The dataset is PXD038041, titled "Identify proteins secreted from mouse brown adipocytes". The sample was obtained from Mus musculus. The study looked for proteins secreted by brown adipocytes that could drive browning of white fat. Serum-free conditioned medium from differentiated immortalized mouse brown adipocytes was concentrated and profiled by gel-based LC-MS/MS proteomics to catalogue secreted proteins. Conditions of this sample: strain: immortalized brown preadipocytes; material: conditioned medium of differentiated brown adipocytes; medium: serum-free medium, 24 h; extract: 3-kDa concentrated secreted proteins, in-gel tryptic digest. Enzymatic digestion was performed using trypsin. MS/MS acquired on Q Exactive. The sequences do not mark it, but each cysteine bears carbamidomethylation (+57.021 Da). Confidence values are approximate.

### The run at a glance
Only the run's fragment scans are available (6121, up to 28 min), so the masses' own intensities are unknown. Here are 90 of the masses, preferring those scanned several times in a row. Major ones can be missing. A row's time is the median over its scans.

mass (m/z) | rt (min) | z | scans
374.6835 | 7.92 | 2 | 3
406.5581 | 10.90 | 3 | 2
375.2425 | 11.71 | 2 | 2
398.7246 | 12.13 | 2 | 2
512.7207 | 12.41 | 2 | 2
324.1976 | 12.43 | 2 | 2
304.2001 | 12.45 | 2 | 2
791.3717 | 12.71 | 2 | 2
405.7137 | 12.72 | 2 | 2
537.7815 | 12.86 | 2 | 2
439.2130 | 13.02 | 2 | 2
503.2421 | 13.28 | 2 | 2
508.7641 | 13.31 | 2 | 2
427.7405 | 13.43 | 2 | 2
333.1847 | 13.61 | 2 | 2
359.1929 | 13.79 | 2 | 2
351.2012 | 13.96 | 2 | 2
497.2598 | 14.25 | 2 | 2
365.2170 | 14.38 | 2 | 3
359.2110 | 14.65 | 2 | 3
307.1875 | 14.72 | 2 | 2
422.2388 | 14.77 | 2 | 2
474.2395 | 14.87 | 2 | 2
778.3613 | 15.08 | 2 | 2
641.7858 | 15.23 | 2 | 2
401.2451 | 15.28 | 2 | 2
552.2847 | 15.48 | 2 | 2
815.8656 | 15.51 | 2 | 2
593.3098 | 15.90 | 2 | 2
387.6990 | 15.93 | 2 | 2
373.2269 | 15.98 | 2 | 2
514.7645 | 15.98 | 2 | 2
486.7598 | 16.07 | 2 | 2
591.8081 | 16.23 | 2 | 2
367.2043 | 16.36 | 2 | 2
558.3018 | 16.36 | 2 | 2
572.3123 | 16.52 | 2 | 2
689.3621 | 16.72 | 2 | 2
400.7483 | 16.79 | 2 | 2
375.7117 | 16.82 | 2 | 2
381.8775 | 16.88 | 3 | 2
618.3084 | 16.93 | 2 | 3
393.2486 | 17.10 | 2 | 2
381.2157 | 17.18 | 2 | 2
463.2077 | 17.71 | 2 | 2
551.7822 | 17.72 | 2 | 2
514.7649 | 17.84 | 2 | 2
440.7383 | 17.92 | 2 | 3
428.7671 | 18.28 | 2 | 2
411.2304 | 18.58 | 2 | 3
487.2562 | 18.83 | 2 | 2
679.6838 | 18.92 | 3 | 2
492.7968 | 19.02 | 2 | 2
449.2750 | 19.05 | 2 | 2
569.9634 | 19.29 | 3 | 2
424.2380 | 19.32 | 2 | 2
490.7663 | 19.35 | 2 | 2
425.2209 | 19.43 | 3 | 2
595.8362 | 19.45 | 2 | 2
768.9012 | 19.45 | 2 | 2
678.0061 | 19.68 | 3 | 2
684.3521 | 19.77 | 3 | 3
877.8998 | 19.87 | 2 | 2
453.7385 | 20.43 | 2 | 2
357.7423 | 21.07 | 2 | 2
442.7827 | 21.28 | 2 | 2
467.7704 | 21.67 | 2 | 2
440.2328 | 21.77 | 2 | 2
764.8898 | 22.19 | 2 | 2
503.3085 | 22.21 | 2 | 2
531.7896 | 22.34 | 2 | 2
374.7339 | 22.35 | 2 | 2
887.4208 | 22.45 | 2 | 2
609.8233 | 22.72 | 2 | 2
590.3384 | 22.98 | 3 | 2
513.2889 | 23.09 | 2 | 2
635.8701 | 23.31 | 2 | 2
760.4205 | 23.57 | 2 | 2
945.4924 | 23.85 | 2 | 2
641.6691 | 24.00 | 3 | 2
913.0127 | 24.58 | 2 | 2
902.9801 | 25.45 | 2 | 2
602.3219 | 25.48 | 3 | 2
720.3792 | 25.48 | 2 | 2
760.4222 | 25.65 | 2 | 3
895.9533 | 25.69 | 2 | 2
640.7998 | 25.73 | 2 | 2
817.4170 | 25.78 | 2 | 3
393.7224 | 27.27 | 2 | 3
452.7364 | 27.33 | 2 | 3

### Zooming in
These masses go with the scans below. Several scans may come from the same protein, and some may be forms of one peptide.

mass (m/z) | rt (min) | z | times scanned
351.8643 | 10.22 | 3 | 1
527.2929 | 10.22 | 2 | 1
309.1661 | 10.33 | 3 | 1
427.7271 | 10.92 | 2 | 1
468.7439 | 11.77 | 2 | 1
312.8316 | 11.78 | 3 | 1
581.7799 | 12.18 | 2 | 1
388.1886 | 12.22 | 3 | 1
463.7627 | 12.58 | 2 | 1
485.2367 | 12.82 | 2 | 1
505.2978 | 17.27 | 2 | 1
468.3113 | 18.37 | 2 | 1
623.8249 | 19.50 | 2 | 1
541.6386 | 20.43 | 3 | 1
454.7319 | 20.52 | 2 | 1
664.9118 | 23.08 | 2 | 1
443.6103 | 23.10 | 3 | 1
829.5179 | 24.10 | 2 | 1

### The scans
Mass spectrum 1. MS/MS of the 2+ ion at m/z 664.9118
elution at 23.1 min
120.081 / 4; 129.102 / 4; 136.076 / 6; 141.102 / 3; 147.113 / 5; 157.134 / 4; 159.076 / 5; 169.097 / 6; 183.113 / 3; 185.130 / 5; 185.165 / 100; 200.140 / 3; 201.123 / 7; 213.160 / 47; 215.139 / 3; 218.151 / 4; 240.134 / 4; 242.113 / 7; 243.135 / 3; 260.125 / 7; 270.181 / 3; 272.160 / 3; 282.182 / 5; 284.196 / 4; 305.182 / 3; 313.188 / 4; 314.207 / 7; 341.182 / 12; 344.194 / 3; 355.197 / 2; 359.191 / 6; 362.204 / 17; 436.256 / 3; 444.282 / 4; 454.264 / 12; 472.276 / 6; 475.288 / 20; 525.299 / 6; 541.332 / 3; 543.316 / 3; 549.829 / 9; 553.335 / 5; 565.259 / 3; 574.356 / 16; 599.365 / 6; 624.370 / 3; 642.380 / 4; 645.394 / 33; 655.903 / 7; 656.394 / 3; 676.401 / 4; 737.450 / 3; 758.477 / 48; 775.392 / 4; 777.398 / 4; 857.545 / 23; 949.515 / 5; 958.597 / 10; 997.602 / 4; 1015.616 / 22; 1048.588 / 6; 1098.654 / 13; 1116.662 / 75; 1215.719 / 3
Ions assigned: {"y1": 147.113, "y2": 218.151, "y3": 305.182, "y4": 362.204, "y5": 475.288, "y6": 574.356, "y7": 645.394, "y8": 758.477, "y9": 857.545, "y10": 958.597, "y11": 1015.616, "y12": 1116.662, "b2": 213.160, "b3": 314.207, "b5": 472.276, "y1-H2O": 129.102, "y2-H2O": 200.140, "y2-NH3": 201.123, "y4-H2O": 344.194, "y11-H2O": 997.602, "y12-H2O": 1098.654, "y12-H2O 2+": 549.829, "y13-H2O 2+": 599.365, "b5-H2O": 454.264, "b6-H2O": 553.335, "b8-H2O": 737.450, "a2": 185.165, "a5": 444.282, "parent-H2O 2+": 655.903, "parent-NH3 2+": 656.394, "LA-CO internal": 157.134, "TG internal": 159.076, "LA internal": 185.130, "TGT-H2O internal": 242.113, "TGT internal": 260.125, "VLG internal": 270.181, "VLA internal": 284.196, "VTGT internal": 359.191}
Best hit: LVTGTVLAVLGSAK (99%)
From: DNA polymerase delta subunit 2 (Pold2, O35654)

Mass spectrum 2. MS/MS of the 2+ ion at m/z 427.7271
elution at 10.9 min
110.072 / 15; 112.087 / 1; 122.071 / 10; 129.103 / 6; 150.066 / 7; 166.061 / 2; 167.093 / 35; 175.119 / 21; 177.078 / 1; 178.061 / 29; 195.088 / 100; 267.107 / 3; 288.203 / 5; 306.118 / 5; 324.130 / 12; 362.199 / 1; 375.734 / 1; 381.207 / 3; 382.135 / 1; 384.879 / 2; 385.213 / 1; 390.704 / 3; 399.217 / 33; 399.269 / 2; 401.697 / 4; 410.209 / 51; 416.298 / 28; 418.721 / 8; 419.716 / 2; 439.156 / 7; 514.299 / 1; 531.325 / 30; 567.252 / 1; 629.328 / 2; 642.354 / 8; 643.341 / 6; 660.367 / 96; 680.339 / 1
Ions assigned: {"y1": 175.119, "y2": 288.203, "y3": 416.298, "y4": 531.325, "y5": 660.367, "y6 2+": 399.217, "b2": 195.088, "b3": 324.130, "b4": 439.156, "b5": 567.252, "b6": 680.339, "y3-NH3": 399.269, "y4-NH3": 514.299, "y5-H2O": 642.354, "y5-NH3": 643.341, "y6-NH3 2+": 390.704, "b2-H2O": 177.078, "b3-H2O": 306.118, "a2": 167.093, "parent-H2O 2+": 418.721, "HE internal": 267.107, "HED internal": 382.135, "imm. H": 110.072, "imm. R-NH3": 112.087}
Best hit: GHEDKIR (99%)
From: EH domain-containing protein 2 (Ehd2, Q8BH64)

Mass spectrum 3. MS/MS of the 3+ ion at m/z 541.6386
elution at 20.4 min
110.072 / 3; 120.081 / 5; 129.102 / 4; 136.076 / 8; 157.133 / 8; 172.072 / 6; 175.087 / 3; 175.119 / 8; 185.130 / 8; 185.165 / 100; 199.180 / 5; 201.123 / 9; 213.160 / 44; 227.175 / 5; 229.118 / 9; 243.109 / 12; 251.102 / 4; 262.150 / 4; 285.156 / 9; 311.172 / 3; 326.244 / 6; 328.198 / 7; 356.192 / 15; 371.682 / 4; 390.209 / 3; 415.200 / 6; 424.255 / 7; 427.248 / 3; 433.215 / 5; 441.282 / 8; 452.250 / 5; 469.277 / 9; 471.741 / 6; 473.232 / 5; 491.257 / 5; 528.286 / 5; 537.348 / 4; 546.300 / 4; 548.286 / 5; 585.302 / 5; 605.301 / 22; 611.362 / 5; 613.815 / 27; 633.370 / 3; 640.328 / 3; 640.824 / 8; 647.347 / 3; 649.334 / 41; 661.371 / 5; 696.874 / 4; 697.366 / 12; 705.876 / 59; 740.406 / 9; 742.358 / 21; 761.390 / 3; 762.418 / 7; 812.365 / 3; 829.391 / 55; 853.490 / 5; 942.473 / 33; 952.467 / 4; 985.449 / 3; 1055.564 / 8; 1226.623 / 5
Ions assigned: {"y1": 175.119, "y2": 262.150, "y3": 390.209, "y4": 491.257, "y5": 605.301, "y6": 742.358, "y6 2+": 371.682, "y7": 829.391, "y7 2+": 415.200, "y8": 942.473, "y8 2+": 471.741, "y9": 1055.564, "y9 2+": 528.286, "y10 2+": 585.302, "y11": 1226.623, "y11 2+": 613.815, "y12 2+": 649.334, "y13 2+": 705.876, "y14 2+": 762.418, "b2": 213.160, "b3": 326.244, "y7-NH3": 812.365, "y12-H2O 2+": 640.328, "y12-NH3 2+": 640.824, "y13-H2O 2+": 696.874, "y13-NH3 2+": 697.366, "a2": 185.165, "LA-CO internal": 157.133, "GN internal": 172.072, "LA internal": 185.130, "IL-CO internal": 199.180, "LS internal": 201.123, "IL internal": 227.175, "AGN internal": 243.109, "GNL internal": 285.156, "LAGN internal": 356.192, "imm. H": 110.072}
Best hit: VILAGNLLSHNTQSR (99%)
From: DNA polymerase delta subunit 2 (Pold2, O35654)

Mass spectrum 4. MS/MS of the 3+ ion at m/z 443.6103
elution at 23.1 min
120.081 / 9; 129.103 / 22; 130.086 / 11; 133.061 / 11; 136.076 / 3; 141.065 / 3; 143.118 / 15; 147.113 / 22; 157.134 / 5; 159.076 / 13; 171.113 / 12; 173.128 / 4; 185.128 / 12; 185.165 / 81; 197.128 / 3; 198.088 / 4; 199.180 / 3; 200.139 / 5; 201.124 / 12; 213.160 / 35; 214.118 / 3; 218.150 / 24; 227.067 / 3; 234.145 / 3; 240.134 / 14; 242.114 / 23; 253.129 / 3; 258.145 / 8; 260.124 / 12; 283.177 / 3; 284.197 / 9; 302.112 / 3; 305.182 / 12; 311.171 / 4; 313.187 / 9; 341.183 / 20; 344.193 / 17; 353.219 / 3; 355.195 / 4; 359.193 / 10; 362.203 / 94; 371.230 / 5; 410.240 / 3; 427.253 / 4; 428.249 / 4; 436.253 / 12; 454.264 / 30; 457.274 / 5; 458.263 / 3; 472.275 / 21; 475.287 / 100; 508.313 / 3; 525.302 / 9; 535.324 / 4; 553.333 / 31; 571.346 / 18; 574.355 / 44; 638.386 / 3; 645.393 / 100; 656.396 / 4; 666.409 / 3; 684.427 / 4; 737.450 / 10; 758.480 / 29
Same neutral mass as scan 1, at another charge and at about the same time. The peaks in common include scan 1's y1, y2, y3, y4, y5, y6, y7 and y8.
Ions assigned: {"y1": 147.113, "y2": 218.150, "y3": 305.182, "y4": 362.203, "y5": 475.287, "y6": 574.355, "y7": 645.393, "y8": 758.480, "y11 2+": 508.313, "b2": 213.160, "b4": 371.230, "b5": 472.275, "b6": 571.346, "b7": 684.427, "y1-H2O": 129.103, "y1-NH3": 130.086, "y2-H2O": 200.139, "y2-NH3": 201.124, "y4-H2O": 344.193, "y5-H2O": 457.274, "y5-NH3": 458.263, "b4-H2O": 353.219, "b5-H2O": 454.264, "b6-H2O": 553.333, "b8-H2O": 737.450, "a2": 185.165, "TG-H2O internal": 141.065, "AV-CO internal": 143.118, "LA-CO internal": 157.134, "TG internal": 159.076, "AV internal": 171.113, "LA internal": 185.128, "VTG-H2O internal": 240.134, "TGT-H2O internal": 242.114, "VTG internal": 258.145, "TGT internal": 260.124, "VLA internal": 284.197, "VTGT internal": 359.193}
Best hit: LVTGTVLAVLGSAK (99%)
From: DNA polymerase delta subunit 2 (Pold2, O35654)

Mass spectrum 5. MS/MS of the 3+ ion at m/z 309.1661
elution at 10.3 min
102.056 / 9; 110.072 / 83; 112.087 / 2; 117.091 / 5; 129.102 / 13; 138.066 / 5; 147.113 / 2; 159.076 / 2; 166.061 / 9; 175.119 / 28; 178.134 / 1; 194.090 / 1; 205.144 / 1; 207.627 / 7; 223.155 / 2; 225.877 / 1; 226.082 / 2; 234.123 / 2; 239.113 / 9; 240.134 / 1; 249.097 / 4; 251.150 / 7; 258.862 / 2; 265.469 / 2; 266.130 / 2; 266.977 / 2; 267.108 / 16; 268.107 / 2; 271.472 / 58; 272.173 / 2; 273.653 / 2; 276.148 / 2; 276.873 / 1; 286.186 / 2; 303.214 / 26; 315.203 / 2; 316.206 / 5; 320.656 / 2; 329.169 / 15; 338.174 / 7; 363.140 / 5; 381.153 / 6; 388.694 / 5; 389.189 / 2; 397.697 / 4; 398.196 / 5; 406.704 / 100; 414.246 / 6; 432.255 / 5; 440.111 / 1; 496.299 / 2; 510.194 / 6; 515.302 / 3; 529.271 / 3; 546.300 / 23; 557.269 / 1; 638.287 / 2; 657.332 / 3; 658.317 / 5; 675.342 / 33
Ions assigned: {"y1": 175.119, "y2": 303.214, "y3": 432.255, "y4": 546.300, "y4 2+": 273.653, "y5": 675.342, "y5 2+": 338.174, "y6 2+": 406.704, "y6 3+": 271.472, "b2": 251.150, "y2-NH3": 286.186, "y3-H2O": 414.246, "y3-H2O 2+": 207.627, "y4-NH3": 529.271, "y5-H2O": 657.332, "y5-NH3": 658.317, "y5-H2O 2+": 329.169, "y6-H2O 2+": 397.697, "a2": 223.155, "HE-CO internal": 239.113, "HE-H2O internal": 249.097, "HE internal": 267.108, "HEN-H2O internal": 363.140, "HEN internal": 381.153, "HENE internal": 510.194, "imm. E": 102.056, "imm. H": 110.072, "imm. R-NH3": 112.087}
Best hit: IHENEKR (99%)
From: SPARC (Sparc, P07214)

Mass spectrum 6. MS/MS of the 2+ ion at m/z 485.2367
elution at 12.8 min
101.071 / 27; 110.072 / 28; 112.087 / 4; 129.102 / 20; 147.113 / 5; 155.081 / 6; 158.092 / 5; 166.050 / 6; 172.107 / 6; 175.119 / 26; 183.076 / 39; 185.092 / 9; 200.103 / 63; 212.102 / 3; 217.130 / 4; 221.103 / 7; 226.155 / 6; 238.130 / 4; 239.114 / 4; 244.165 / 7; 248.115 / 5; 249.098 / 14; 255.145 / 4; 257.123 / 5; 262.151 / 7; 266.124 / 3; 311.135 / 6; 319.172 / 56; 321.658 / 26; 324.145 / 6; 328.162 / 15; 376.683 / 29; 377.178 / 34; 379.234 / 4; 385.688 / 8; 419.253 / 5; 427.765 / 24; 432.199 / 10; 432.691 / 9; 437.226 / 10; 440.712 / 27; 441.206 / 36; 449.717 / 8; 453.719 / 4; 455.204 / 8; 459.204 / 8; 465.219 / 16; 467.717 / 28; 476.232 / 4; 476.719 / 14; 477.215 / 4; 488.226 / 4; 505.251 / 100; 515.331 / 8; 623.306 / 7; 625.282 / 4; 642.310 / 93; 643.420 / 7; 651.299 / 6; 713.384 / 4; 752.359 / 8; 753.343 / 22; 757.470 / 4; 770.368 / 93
Ions assigned: {"y1": 175.119, "y2": 262.151, "y3": 319.172, "y4": 505.251, "y5": 642.310, "y5 2+": 321.658, "y6": 770.368, "y6 2+": 385.688, "y7 2+": 449.717, "b2": 200.103, "b3": 328.162, "b4": 465.219, "b5": 651.299, "y1-NH3": 158.092, "y4-NH3": 488.226, "y5-NH3": 625.282, "y6-H2O": 752.359, "y6-NH3": 753.343, "y6-H2O 2+": 376.683, "y6-NH3 2+": 377.178, "y7-H2O 2+": 440.712, "y7-NH3 2+": 441.206, "b2-NH3": 183.076, "b3-NH3": 311.135, "a2": 172.107, "a4": 437.226, "a5": 623.306, "parent-H2O 2+": 476.232, "parent-NH3 2+": 476.719, "QH-CO internal": 238.130, "QQ internal": 257.123, "QH internal": 266.124, "HW internal": 324.145, "imm. Q": 101.071, "imm. H": 110.072, "imm. R-NH3": 112.087}
Best hit: AQQHWGSR (99%)
From: DNA polymerase delta subunit 2 (Pold2, O35654)

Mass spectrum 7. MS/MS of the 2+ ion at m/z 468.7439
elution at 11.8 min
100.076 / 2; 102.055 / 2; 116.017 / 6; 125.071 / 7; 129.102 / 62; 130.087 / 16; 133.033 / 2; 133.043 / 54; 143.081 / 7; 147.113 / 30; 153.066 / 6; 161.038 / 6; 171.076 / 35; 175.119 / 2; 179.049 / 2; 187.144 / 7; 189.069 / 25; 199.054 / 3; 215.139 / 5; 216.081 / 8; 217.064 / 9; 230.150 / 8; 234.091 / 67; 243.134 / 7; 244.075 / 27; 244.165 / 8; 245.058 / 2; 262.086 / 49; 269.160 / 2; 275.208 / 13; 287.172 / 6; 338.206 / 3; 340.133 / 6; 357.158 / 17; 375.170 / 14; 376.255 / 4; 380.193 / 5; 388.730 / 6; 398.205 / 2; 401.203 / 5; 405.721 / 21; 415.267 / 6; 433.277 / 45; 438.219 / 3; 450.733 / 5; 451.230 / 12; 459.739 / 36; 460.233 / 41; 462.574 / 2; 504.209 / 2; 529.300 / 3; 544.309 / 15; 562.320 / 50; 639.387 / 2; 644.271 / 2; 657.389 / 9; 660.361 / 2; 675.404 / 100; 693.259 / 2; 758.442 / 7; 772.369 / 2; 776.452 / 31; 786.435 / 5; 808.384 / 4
Ions assigned: {"y1": 147.113, "y2": 275.208, "y3": 376.255, "y4": 433.277, "y5": 562.320, "y6": 675.404, "y6 2+": 338.206, "y7": 776.452, "y7 2+": 388.730, "b2": 262.086, "b3": 375.170, "b4": 504.209, "y1-H2O": 129.102, "y1-NH3": 130.087, "y4-H2O": 415.267, "y5-H2O": 544.309, "y6-H2O": 657.389, "y7-H2O": 758.442, "b2-H2O": 244.075, "b3-H2O": 357.158, "b6-H2O": 644.271, "b7-H2O": 772.369, "a1": 133.043, "a2": 234.091, "parent-H2O 2+": 459.739, "parent-NH3 2+": 460.233, "TL-CO internal": 187.144, "TL internal": 215.139, "TK internal": 230.150, "LE internal": 243.134, "GTK-H2O internal": 269.160, "GTK internal": 287.172, "TLEG internal": 401.203, "imm. E": 102.055}
Best hit: CTLEGTKK (99%)
From: SPARC (Sparc, P07214)

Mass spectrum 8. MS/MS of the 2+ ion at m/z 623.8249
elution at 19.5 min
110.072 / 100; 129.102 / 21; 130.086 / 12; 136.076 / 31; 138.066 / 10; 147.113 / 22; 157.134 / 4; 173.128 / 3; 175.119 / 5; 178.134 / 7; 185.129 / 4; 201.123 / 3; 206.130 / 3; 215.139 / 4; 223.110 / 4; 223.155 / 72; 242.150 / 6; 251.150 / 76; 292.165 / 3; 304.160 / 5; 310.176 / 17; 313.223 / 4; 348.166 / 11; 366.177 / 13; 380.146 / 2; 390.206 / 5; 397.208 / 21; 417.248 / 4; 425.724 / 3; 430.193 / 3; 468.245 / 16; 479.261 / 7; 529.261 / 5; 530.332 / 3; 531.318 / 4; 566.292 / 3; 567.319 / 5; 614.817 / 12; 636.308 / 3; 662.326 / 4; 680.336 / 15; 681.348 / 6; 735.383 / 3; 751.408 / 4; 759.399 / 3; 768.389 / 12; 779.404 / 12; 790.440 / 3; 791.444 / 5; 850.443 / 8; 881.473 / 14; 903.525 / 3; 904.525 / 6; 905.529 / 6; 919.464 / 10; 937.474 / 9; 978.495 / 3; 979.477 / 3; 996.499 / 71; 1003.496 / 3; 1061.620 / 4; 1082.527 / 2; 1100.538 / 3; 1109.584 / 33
Ions assigned: {"y1": 147.113, "y2": 310.176, "y3": 397.208, "y4": 468.245, "y5": 567.319, "y7": 768.389, "y8": 881.473, "y9": 996.499, "y10": 1109.584, "b2": 251.150, "b3": 366.177, "b4": 479.261, "b5": 566.292, "b6": 680.336, "b7": 779.404, "b7 2+": 390.206, "b8": 850.443, "b8 2+": 425.724, "b9": 937.474, "b10": 1100.538, "y1-H2O": 129.102, "y1-NH3": 130.086, "y2-H2O": 292.165, "y9-H2O": 978.495, "y9-NH3": 979.477, "b3-H2O": 348.166, "b6-H2O": 662.326, "b9-H2O": 919.464, "b10-H2O": 1082.527, "a2": 223.155, "a7": 751.408, "parent-H2O 2+": 614.817, "LS-CO internal": 173.128, "LS internal": 201.123, "DLSN internal": 430.193, "imm. H": 110.072, "imm. Y": 136.076}
Best hit: HLDLSNVASYK (99%)
From: Protein kinase C and casein kinase substrate in neurons protein 2 (Pacsin2, Q9WVE8)

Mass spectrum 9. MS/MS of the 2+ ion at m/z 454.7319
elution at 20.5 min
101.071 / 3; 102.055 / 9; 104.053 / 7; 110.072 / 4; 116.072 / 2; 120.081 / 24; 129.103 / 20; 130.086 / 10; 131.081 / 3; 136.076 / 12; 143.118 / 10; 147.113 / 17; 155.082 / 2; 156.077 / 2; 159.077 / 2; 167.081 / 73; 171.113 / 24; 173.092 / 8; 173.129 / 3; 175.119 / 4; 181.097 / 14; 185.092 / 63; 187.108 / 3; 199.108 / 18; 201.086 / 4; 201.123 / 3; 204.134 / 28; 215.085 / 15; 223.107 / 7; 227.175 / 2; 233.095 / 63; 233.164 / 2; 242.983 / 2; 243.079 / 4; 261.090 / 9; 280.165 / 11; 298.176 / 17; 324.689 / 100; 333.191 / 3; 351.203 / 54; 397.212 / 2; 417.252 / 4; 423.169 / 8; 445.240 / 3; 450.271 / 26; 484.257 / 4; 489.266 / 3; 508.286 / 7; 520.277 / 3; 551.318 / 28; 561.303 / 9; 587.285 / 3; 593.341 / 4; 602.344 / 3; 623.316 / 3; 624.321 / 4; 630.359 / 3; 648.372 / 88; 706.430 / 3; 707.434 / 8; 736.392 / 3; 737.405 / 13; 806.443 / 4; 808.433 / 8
Ions assigned: {"y1": 147.113, "y2": 204.134, "y3": 351.203, "y4": 450.271, "y5": 551.318, "y6": 648.372, "y6 2+": 324.689, "b2": 261.090, "y1-H2O": 129.103, "y1-NH3": 130.086, "y2-NH3": 187.108, "y3-H2O": 333.191, "y6-H2O": 630.359, "b2-H2O": 243.079, "a1": 102.055, "a2": 233.095, "PT-CO internal": 171.113, "TV-CO internal": 173.129, "PT-H2O internal": 181.097, "PT internal": 199.108, "TV internal": 201.123, "PTV-H2O internal": 280.165, "PTV internal": 298.176, "imm. M": 104.053, "imm. F": 120.081}
Best hit: EMPTVFGK (99%)
From: EH domain-containing protein 2 (Ehd2, Q8BH64)

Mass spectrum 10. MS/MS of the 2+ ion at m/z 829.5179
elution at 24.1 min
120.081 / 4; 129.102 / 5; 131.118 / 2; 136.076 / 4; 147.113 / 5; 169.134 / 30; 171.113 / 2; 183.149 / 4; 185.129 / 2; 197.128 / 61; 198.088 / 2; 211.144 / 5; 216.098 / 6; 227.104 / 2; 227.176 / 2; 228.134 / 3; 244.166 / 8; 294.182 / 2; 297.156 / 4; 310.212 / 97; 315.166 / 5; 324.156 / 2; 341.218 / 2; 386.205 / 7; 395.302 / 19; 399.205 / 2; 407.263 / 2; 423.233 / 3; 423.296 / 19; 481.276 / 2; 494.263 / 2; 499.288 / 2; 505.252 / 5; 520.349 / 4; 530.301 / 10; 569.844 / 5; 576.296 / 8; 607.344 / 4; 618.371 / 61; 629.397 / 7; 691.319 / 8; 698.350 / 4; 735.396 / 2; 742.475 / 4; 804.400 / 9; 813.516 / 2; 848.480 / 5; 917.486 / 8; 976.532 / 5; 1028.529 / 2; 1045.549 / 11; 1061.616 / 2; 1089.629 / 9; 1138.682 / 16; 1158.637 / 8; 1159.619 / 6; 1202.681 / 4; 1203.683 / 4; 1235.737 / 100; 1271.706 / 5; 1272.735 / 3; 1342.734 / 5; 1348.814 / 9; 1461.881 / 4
Ions assigned: no ion series assigned
Best hit: no peptide assigned

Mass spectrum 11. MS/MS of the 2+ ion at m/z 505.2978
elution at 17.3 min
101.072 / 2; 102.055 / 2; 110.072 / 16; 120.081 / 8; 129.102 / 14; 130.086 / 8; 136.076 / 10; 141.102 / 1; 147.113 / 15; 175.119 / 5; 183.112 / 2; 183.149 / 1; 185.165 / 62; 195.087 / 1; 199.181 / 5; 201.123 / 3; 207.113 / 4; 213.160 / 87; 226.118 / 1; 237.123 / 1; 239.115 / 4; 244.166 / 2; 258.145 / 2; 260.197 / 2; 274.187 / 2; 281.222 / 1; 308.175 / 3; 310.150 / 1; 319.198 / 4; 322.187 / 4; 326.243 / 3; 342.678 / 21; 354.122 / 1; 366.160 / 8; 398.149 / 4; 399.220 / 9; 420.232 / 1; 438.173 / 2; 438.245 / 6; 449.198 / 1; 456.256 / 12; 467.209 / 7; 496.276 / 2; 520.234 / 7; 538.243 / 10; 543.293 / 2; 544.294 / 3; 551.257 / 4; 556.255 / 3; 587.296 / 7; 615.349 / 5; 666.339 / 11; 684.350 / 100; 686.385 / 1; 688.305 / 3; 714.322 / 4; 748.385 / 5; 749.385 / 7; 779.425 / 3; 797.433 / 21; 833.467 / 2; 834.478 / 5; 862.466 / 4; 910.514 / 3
Ions assigned: {"y1": 147.113, "y3": 319.198, "y4": 456.256, "y5": 587.296, "y6": 684.350, "y6 2+": 342.678, "y7": 797.433, "y7 2+": 399.220, "y8": 910.514, "b2": 213.160, "b3": 326.243, "y1-H2O": 129.102, "y1-NH3": 130.086, "y2-NH3": 201.123, "y4-H2O": 438.245, "y6-H2O": 666.339, "y7-H2O": 779.425, "a2": 185.165, "HT internal": 239.115, "HTA internal": 310.150, "PMH internal": 366.160, "PMHT internal": 467.209, "PMHTA internal": 538.243, "imm. H": 110.072}
Best hit: VLIPMHTAK (99%)
From: Serine/threonine-protein phosphatase 2A 56 kDa regulatory subunit alpha isoform (Ppp2r5a, Q6PD03)

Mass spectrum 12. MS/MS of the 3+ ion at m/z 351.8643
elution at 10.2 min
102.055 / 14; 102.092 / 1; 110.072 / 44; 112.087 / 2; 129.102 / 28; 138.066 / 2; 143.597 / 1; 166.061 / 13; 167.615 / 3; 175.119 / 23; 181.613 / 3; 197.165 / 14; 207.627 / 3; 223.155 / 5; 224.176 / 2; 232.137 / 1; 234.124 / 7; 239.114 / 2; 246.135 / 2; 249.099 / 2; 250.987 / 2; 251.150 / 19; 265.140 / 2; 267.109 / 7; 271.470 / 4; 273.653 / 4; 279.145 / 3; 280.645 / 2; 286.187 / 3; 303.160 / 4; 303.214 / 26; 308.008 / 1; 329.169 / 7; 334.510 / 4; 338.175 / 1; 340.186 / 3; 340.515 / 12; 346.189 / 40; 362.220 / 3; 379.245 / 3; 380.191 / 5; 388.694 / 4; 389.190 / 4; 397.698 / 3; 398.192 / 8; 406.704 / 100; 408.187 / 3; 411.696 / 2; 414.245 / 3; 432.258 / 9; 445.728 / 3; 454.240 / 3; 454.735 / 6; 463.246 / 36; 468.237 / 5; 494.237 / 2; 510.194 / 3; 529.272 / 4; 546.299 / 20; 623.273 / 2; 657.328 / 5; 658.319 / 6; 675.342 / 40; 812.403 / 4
Compared with scan 5, this peptide measures about 128.09 Da heavier. Recurring here: scan 5's y2, y3, y4, y4 2+, y5, y5 2+, y6 2+ and y6 3+. Shifted by that mass: scan 5's b2 to 379.245 (b3 here).
Ions assigned: {"y1": 175.119, "y2": 303.214, "y3": 432.258, "y4": 546.299, "y4 2+": 273.653, "y5": 675.342, "y5 2+": 338.175, "y6": 812.403, "y6 2+": 406.704, "y6 3+": 271.470, "y7 2+": 463.246, "b3": 379.245, "y2-NH3": 286.187, "y2-NH3 2+": 143.597, "y3-H2O": 414.245, "y3-H2O 2+": 207.627, "y4-NH3": 529.272, "y4-NH3 2+": 265.140, "y5-H2O": 657.328, "y5-NH3": 658.319, "y5-H2O 2+": 329.169, "y6-H2O 2+": 397.698, "y6-NH3 2+": 398.192, "y7-H2O 2+": 454.240, "y7-NH3 2+": 454.735, "b2-H2O": 224.176, "b3-NH3": 362.220, "b3-NH3 2+": 181.613, "b4-NH3 2+": 246.135, "parent-NH3 3+": 346.189, "IH-CO internal": 223.155, "HE-CO internal": 239.114, "HE-H2O internal": 249.099, "IH internal": 251.150, "HE internal": 267.109, "IHE internal": 380.191, "IHEN internal": 494.237, "HENE internal": 510.194, "imm. E": 102.055, "imm. H": 110.072, "imm. R-NH3": 112.087}
Best hit: KIHENEKR (99%)
From: SPARC (Sparc, P07214)

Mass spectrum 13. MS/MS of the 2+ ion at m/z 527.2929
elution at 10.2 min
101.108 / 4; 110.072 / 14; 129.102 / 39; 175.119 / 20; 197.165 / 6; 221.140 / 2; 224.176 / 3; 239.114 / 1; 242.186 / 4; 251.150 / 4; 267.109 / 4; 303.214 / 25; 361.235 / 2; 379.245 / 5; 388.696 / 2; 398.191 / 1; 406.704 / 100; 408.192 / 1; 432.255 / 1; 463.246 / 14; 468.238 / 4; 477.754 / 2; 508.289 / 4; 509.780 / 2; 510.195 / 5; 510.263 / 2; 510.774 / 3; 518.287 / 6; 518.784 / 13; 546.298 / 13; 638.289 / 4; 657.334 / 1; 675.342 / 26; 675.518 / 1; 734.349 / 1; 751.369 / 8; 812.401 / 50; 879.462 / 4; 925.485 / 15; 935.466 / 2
The same neutral mass as scan 12, in a different charge state and at about the same time. Recurring here: that scan's y1, y2, y3, y4, y5, y6, y6 2+ and y7 2+.
Ions assigned: {"y1": 175.119, "y2": 303.214, "y3": 432.255, "y4": 546.298, "y5": 675.342, "y6": 812.401, "y6 2+": 406.704, "y7": 925.485, "y7 2+": 463.246, "b2": 242.186, "b3": 379.245, "b4": 508.289, "b6": 751.369, "b7": 879.462, "y5-H2O": 657.334, "y6-NH3 2+": 398.191, "b2-H2O": 224.176, "b3-H2O": 361.235, "b6-NH3": 734.349, "a1": 101.108, "parent-H2O 2+": 518.287, "parent-NH3 2+": 518.784, "HE-CO internal": 239.114, "IH internal": 251.150, "HE internal": 267.109, "HENE internal": 510.195, "imm. H": 110.072}
Best hit: KIHENEKR (99%)
From: SPARC (Sparc, P07214)

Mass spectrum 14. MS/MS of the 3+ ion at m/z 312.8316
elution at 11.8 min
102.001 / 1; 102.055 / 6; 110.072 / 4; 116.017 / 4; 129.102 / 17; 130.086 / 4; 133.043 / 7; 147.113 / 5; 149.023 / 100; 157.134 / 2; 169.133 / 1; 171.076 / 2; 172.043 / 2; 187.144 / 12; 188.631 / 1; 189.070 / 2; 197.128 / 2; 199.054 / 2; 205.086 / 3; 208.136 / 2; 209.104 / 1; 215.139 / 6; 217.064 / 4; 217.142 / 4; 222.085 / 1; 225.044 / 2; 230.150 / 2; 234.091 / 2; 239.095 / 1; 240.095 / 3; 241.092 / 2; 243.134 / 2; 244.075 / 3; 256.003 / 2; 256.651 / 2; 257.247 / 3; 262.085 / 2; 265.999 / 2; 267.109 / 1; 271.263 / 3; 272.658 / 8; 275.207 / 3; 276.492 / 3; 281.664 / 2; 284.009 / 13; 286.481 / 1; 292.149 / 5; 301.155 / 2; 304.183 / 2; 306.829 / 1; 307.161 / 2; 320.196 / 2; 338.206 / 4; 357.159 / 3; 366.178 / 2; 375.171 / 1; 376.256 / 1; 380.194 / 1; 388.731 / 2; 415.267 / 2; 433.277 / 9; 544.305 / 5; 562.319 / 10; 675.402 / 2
The same neutral mass as scan 7, in a different charge state and at about the same time. Shared peaks include that scan's y1, y2, y3, y4, y5, y6, y6 2+ and y7 2+.
Ions assigned: {"y1": 147.113, "y2": 275.207, "y3": 376.256, "y3 2+": 188.631, "y4": 433.277, "y4 2+": 217.142, "y5": 562.319, "y5 2+": 281.664, "y6": 675.402, "y6 2+": 338.206, "y7 2+": 388.731, "b2": 262.085, "b3": 375.171, "y1-H2O": 129.102, "y1-NH3": 130.086, "y4-H2O": 415.267, "y4-H2O 2+": 208.136, "y5-H2O": 544.305, "y5-H2O 2+": 272.658, "b2-H2O": 244.075, "b3-H2O": 357.159, "a1": 133.043, "a2": 234.091, "parent-H2O 3+": 306.829, "imm. E": 102.055}
Best hit: CTLEGTKK (99%)
From: SPARC (Sparc, P07214)

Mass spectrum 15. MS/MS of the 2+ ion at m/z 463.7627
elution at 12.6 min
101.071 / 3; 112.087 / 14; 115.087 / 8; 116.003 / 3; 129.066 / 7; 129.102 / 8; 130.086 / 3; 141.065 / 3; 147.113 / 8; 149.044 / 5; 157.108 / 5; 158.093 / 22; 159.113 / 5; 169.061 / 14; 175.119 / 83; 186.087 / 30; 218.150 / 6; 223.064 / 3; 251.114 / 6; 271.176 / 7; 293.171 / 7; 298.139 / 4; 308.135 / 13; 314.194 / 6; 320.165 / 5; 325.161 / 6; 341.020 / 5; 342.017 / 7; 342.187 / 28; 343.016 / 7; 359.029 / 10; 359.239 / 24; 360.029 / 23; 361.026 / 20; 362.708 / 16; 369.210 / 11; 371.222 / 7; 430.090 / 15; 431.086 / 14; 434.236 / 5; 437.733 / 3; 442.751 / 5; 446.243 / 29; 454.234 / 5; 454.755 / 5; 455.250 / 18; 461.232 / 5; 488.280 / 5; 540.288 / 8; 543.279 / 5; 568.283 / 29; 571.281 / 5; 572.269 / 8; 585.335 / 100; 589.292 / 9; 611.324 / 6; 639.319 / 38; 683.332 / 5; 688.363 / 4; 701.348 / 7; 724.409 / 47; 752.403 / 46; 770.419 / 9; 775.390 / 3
Ions assigned: {"y1": 175.119, "y3": 359.239, "y4": 488.280, "y5": 585.335, "y5 2+": 293.171, "y6 2+": 371.222, "b2": 186.087, "b3": 342.187, "b5": 568.283, "b6": 639.319, "b6 2+": 320.165, "b7": 752.403, "y1-H2O": 157.108, "y2-NH3": 271.176, "y6-NH3": 724.409, "y6-NH3 2+": 362.708, "b2-NH3": 169.061, "b3-NH3": 325.161, "a2": 158.093, "a3": 314.194, "a5": 540.288, "a6": 611.324, "parent-H2O 2+": 454.755, "parent-NH3 2+": 455.250, "PEA internal": 298.139, "imm. Q": 101.071, "imm. R-NH3": 112.087}
Best hit: GQRPEAIR (99%)
From: EH domain-containing protein 2 (Ehd2, Q8BH64)

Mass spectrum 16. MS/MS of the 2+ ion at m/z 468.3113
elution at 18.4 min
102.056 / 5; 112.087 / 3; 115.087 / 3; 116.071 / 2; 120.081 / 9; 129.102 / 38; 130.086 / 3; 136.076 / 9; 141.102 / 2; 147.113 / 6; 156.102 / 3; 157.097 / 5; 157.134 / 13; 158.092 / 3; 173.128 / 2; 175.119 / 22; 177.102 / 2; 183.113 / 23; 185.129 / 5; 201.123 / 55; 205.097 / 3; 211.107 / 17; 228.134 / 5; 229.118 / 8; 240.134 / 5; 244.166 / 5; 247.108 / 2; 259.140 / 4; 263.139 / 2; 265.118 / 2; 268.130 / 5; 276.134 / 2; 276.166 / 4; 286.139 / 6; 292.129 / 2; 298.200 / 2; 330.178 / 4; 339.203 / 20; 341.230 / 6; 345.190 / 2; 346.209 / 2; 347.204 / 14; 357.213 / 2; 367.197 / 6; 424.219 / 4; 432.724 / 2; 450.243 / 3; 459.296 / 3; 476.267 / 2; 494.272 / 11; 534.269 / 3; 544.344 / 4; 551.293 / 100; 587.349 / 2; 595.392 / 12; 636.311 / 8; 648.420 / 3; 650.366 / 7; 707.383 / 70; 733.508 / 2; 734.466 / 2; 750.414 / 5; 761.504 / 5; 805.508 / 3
Ions assigned: {"y1": 175.119, "y5": 595.392, "y5 2+": 298.200, "b2": 185.129, "b3": 341.230, "b6": 648.420, "b7": 761.504, "y1-NH3": 158.092, "y6-NH3": 734.466, "y7-NH3": 805.508, "a2": 157.134, "a7": 733.508, "imm. R-NH3": 112.087}
Best hit: LARPPLLR (90%)
From: Decapping and exoribonuclease protein (Dxo, O70348)

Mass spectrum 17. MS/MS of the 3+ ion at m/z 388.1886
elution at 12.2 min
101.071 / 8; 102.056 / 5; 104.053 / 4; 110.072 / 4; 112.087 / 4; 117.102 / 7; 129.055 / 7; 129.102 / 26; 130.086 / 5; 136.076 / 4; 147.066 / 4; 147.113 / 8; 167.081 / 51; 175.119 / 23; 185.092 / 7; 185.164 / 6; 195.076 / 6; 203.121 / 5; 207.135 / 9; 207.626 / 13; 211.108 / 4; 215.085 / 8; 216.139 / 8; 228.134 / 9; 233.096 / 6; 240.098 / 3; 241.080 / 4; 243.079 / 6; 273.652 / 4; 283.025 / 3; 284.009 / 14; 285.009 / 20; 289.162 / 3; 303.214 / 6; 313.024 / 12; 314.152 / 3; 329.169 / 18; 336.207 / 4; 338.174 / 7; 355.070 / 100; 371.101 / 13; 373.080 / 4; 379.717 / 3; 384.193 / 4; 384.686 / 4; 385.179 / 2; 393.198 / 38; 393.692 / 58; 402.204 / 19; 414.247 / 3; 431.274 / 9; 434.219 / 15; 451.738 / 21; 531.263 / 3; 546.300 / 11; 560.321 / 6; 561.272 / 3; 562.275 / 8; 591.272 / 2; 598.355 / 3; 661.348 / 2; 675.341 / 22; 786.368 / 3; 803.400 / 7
Ions assigned: {"y1": 175.119, "y2": 303.214, "y3": 431.274, "y3 2+": 216.139, "y4": 546.300, "y4 2+": 273.652, "y5": 675.341, "y5 2+": 338.174, "y6": 803.400, "y6 2+": 402.204, "y7 2+": 451.738, "y3-NH3": 414.247, "y3-NH3 2+": 207.626, "y5-H2O 2+": 329.169, "y6-NH3": 786.368, "y6-H2O 2+": 393.198, "y6-NH3 2+": 393.692, "b2-H2O": 243.079, "a1": 102.056, "a2": 233.096, "VQ internal": 228.134, "imm. Q": 101.071, "imm. M": 104.053, "imm. R-NH3": 112.087}
Best hit: EMVQEDQKR (99%)
From: ADP-ribosylation factor-binding protein GGA1 (Gga1, Q8R0H9)

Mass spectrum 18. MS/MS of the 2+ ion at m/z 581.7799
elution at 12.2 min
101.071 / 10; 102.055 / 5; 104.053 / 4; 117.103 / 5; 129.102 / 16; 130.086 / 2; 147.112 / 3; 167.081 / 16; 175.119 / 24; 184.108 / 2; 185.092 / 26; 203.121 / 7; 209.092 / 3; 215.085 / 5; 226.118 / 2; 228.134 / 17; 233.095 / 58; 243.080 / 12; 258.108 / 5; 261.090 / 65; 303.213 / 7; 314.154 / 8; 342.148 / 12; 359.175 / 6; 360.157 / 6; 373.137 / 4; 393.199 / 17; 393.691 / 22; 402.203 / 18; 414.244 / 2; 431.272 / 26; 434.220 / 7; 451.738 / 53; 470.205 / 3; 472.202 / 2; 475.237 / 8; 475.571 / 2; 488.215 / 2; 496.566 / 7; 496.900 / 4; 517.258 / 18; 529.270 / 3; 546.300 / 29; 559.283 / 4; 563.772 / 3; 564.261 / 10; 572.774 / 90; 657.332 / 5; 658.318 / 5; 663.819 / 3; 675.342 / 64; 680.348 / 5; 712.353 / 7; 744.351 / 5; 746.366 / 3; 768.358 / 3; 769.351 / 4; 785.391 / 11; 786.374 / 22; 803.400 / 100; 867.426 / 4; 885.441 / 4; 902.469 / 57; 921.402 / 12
The same neutral mass as scan 17, at another charge and at about the same time. Shared peaks include scan 17's y1, y2, y3, y4, y5, y6, y6 2+ and y7 2+.
Ions assigned: {"y1": 175.119, "y2": 303.213, "y3": 431.272, "y4": 546.300, "y5": 675.342, "y6": 803.400, "y6 2+": 402.203, "y7": 902.469, "y7 2+": 451.738, "y8 2+": 517.258, "b2": 261.090, "b3": 360.157, "b4": 488.215, "y3-NH3": 414.244, "y4-NH3": 529.270, "y5-H2O": 657.332, "y5-NH3": 658.318, "y6-H2O": 785.391, "y6-NH3": 786.374, "y6-H2O 2+": 393.199, "y6-NH3 2+": 393.691, "y7-NH3": 885.441, "b2-H2O": 243.080, "b3-H2O": 342.148, "b4-H2O": 470.205, "a1": 102.055, "a2": 233.095, "parent-H2O 2+": 572.774, "VQ internal": 228.134, "QE internal": 258.108, "MVQ internal": 359.175, "QED internal": 373.137, "VQED internal": 472.202, "imm. Q": 101.071, "imm. M": 104.053}
Best hit: EMVQEDQKR (99%)
From: ADP-ribosylation factor-binding protein GGA1 (Gga1, Q8R0H9)

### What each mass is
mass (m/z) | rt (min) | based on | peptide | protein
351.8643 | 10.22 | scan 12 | KIHENEKR | Sparc
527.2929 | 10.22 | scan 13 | KIHENEKR | Sparc
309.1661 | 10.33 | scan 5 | IHENEKR | Sparc
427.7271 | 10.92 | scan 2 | GHEDKIR | Ehd2
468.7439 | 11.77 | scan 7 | CTLEGTKK | Sparc
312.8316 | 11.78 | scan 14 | CTLEGTKK | Sparc
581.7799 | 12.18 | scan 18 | EMVQEDQKR | Gga1
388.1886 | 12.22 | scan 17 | EMVQEDQKR | Gga1
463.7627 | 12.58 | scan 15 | GQRPEAIR | Ehd2
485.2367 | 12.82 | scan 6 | AQQHWGSR | Pold2
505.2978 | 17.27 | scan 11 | VLIPMHTAK | Ppp2r5a
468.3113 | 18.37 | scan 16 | LARPPLLR | Dxo
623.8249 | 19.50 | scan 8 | HLDLSNVASYK | Pacsin2
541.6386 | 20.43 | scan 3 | VILAGNLLSHNTQSR | Pold2
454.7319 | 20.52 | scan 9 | EMPTVFGK | Ehd2
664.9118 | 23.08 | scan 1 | LVTGTVLAVLGSAK | Pold2
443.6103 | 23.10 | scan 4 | LVTGTVLAVLGSAK | Pold2
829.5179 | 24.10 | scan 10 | unassigned | -

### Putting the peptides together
- Scans 1, 3, 4 and 6: 3 peptides of DNA polymerase delta subunit 2 (Pold2, O35654). These scans cover residues 69-76, 153-166 and 241-255 of its 469 residues.
- Scans 2, 9 and 15: 3 peptides of EH domain-containing protein 2 (Ehd2, Q8BH64). These scans cover residues 12-19, 209-215 and 317-324 of its 543 residues.
- Scans 5, 7, 12, 13 and 14: 3 peptides of SPARC (Sparc, P07214). These scans cover residues 129-136 and 197-204 of its 302 residues.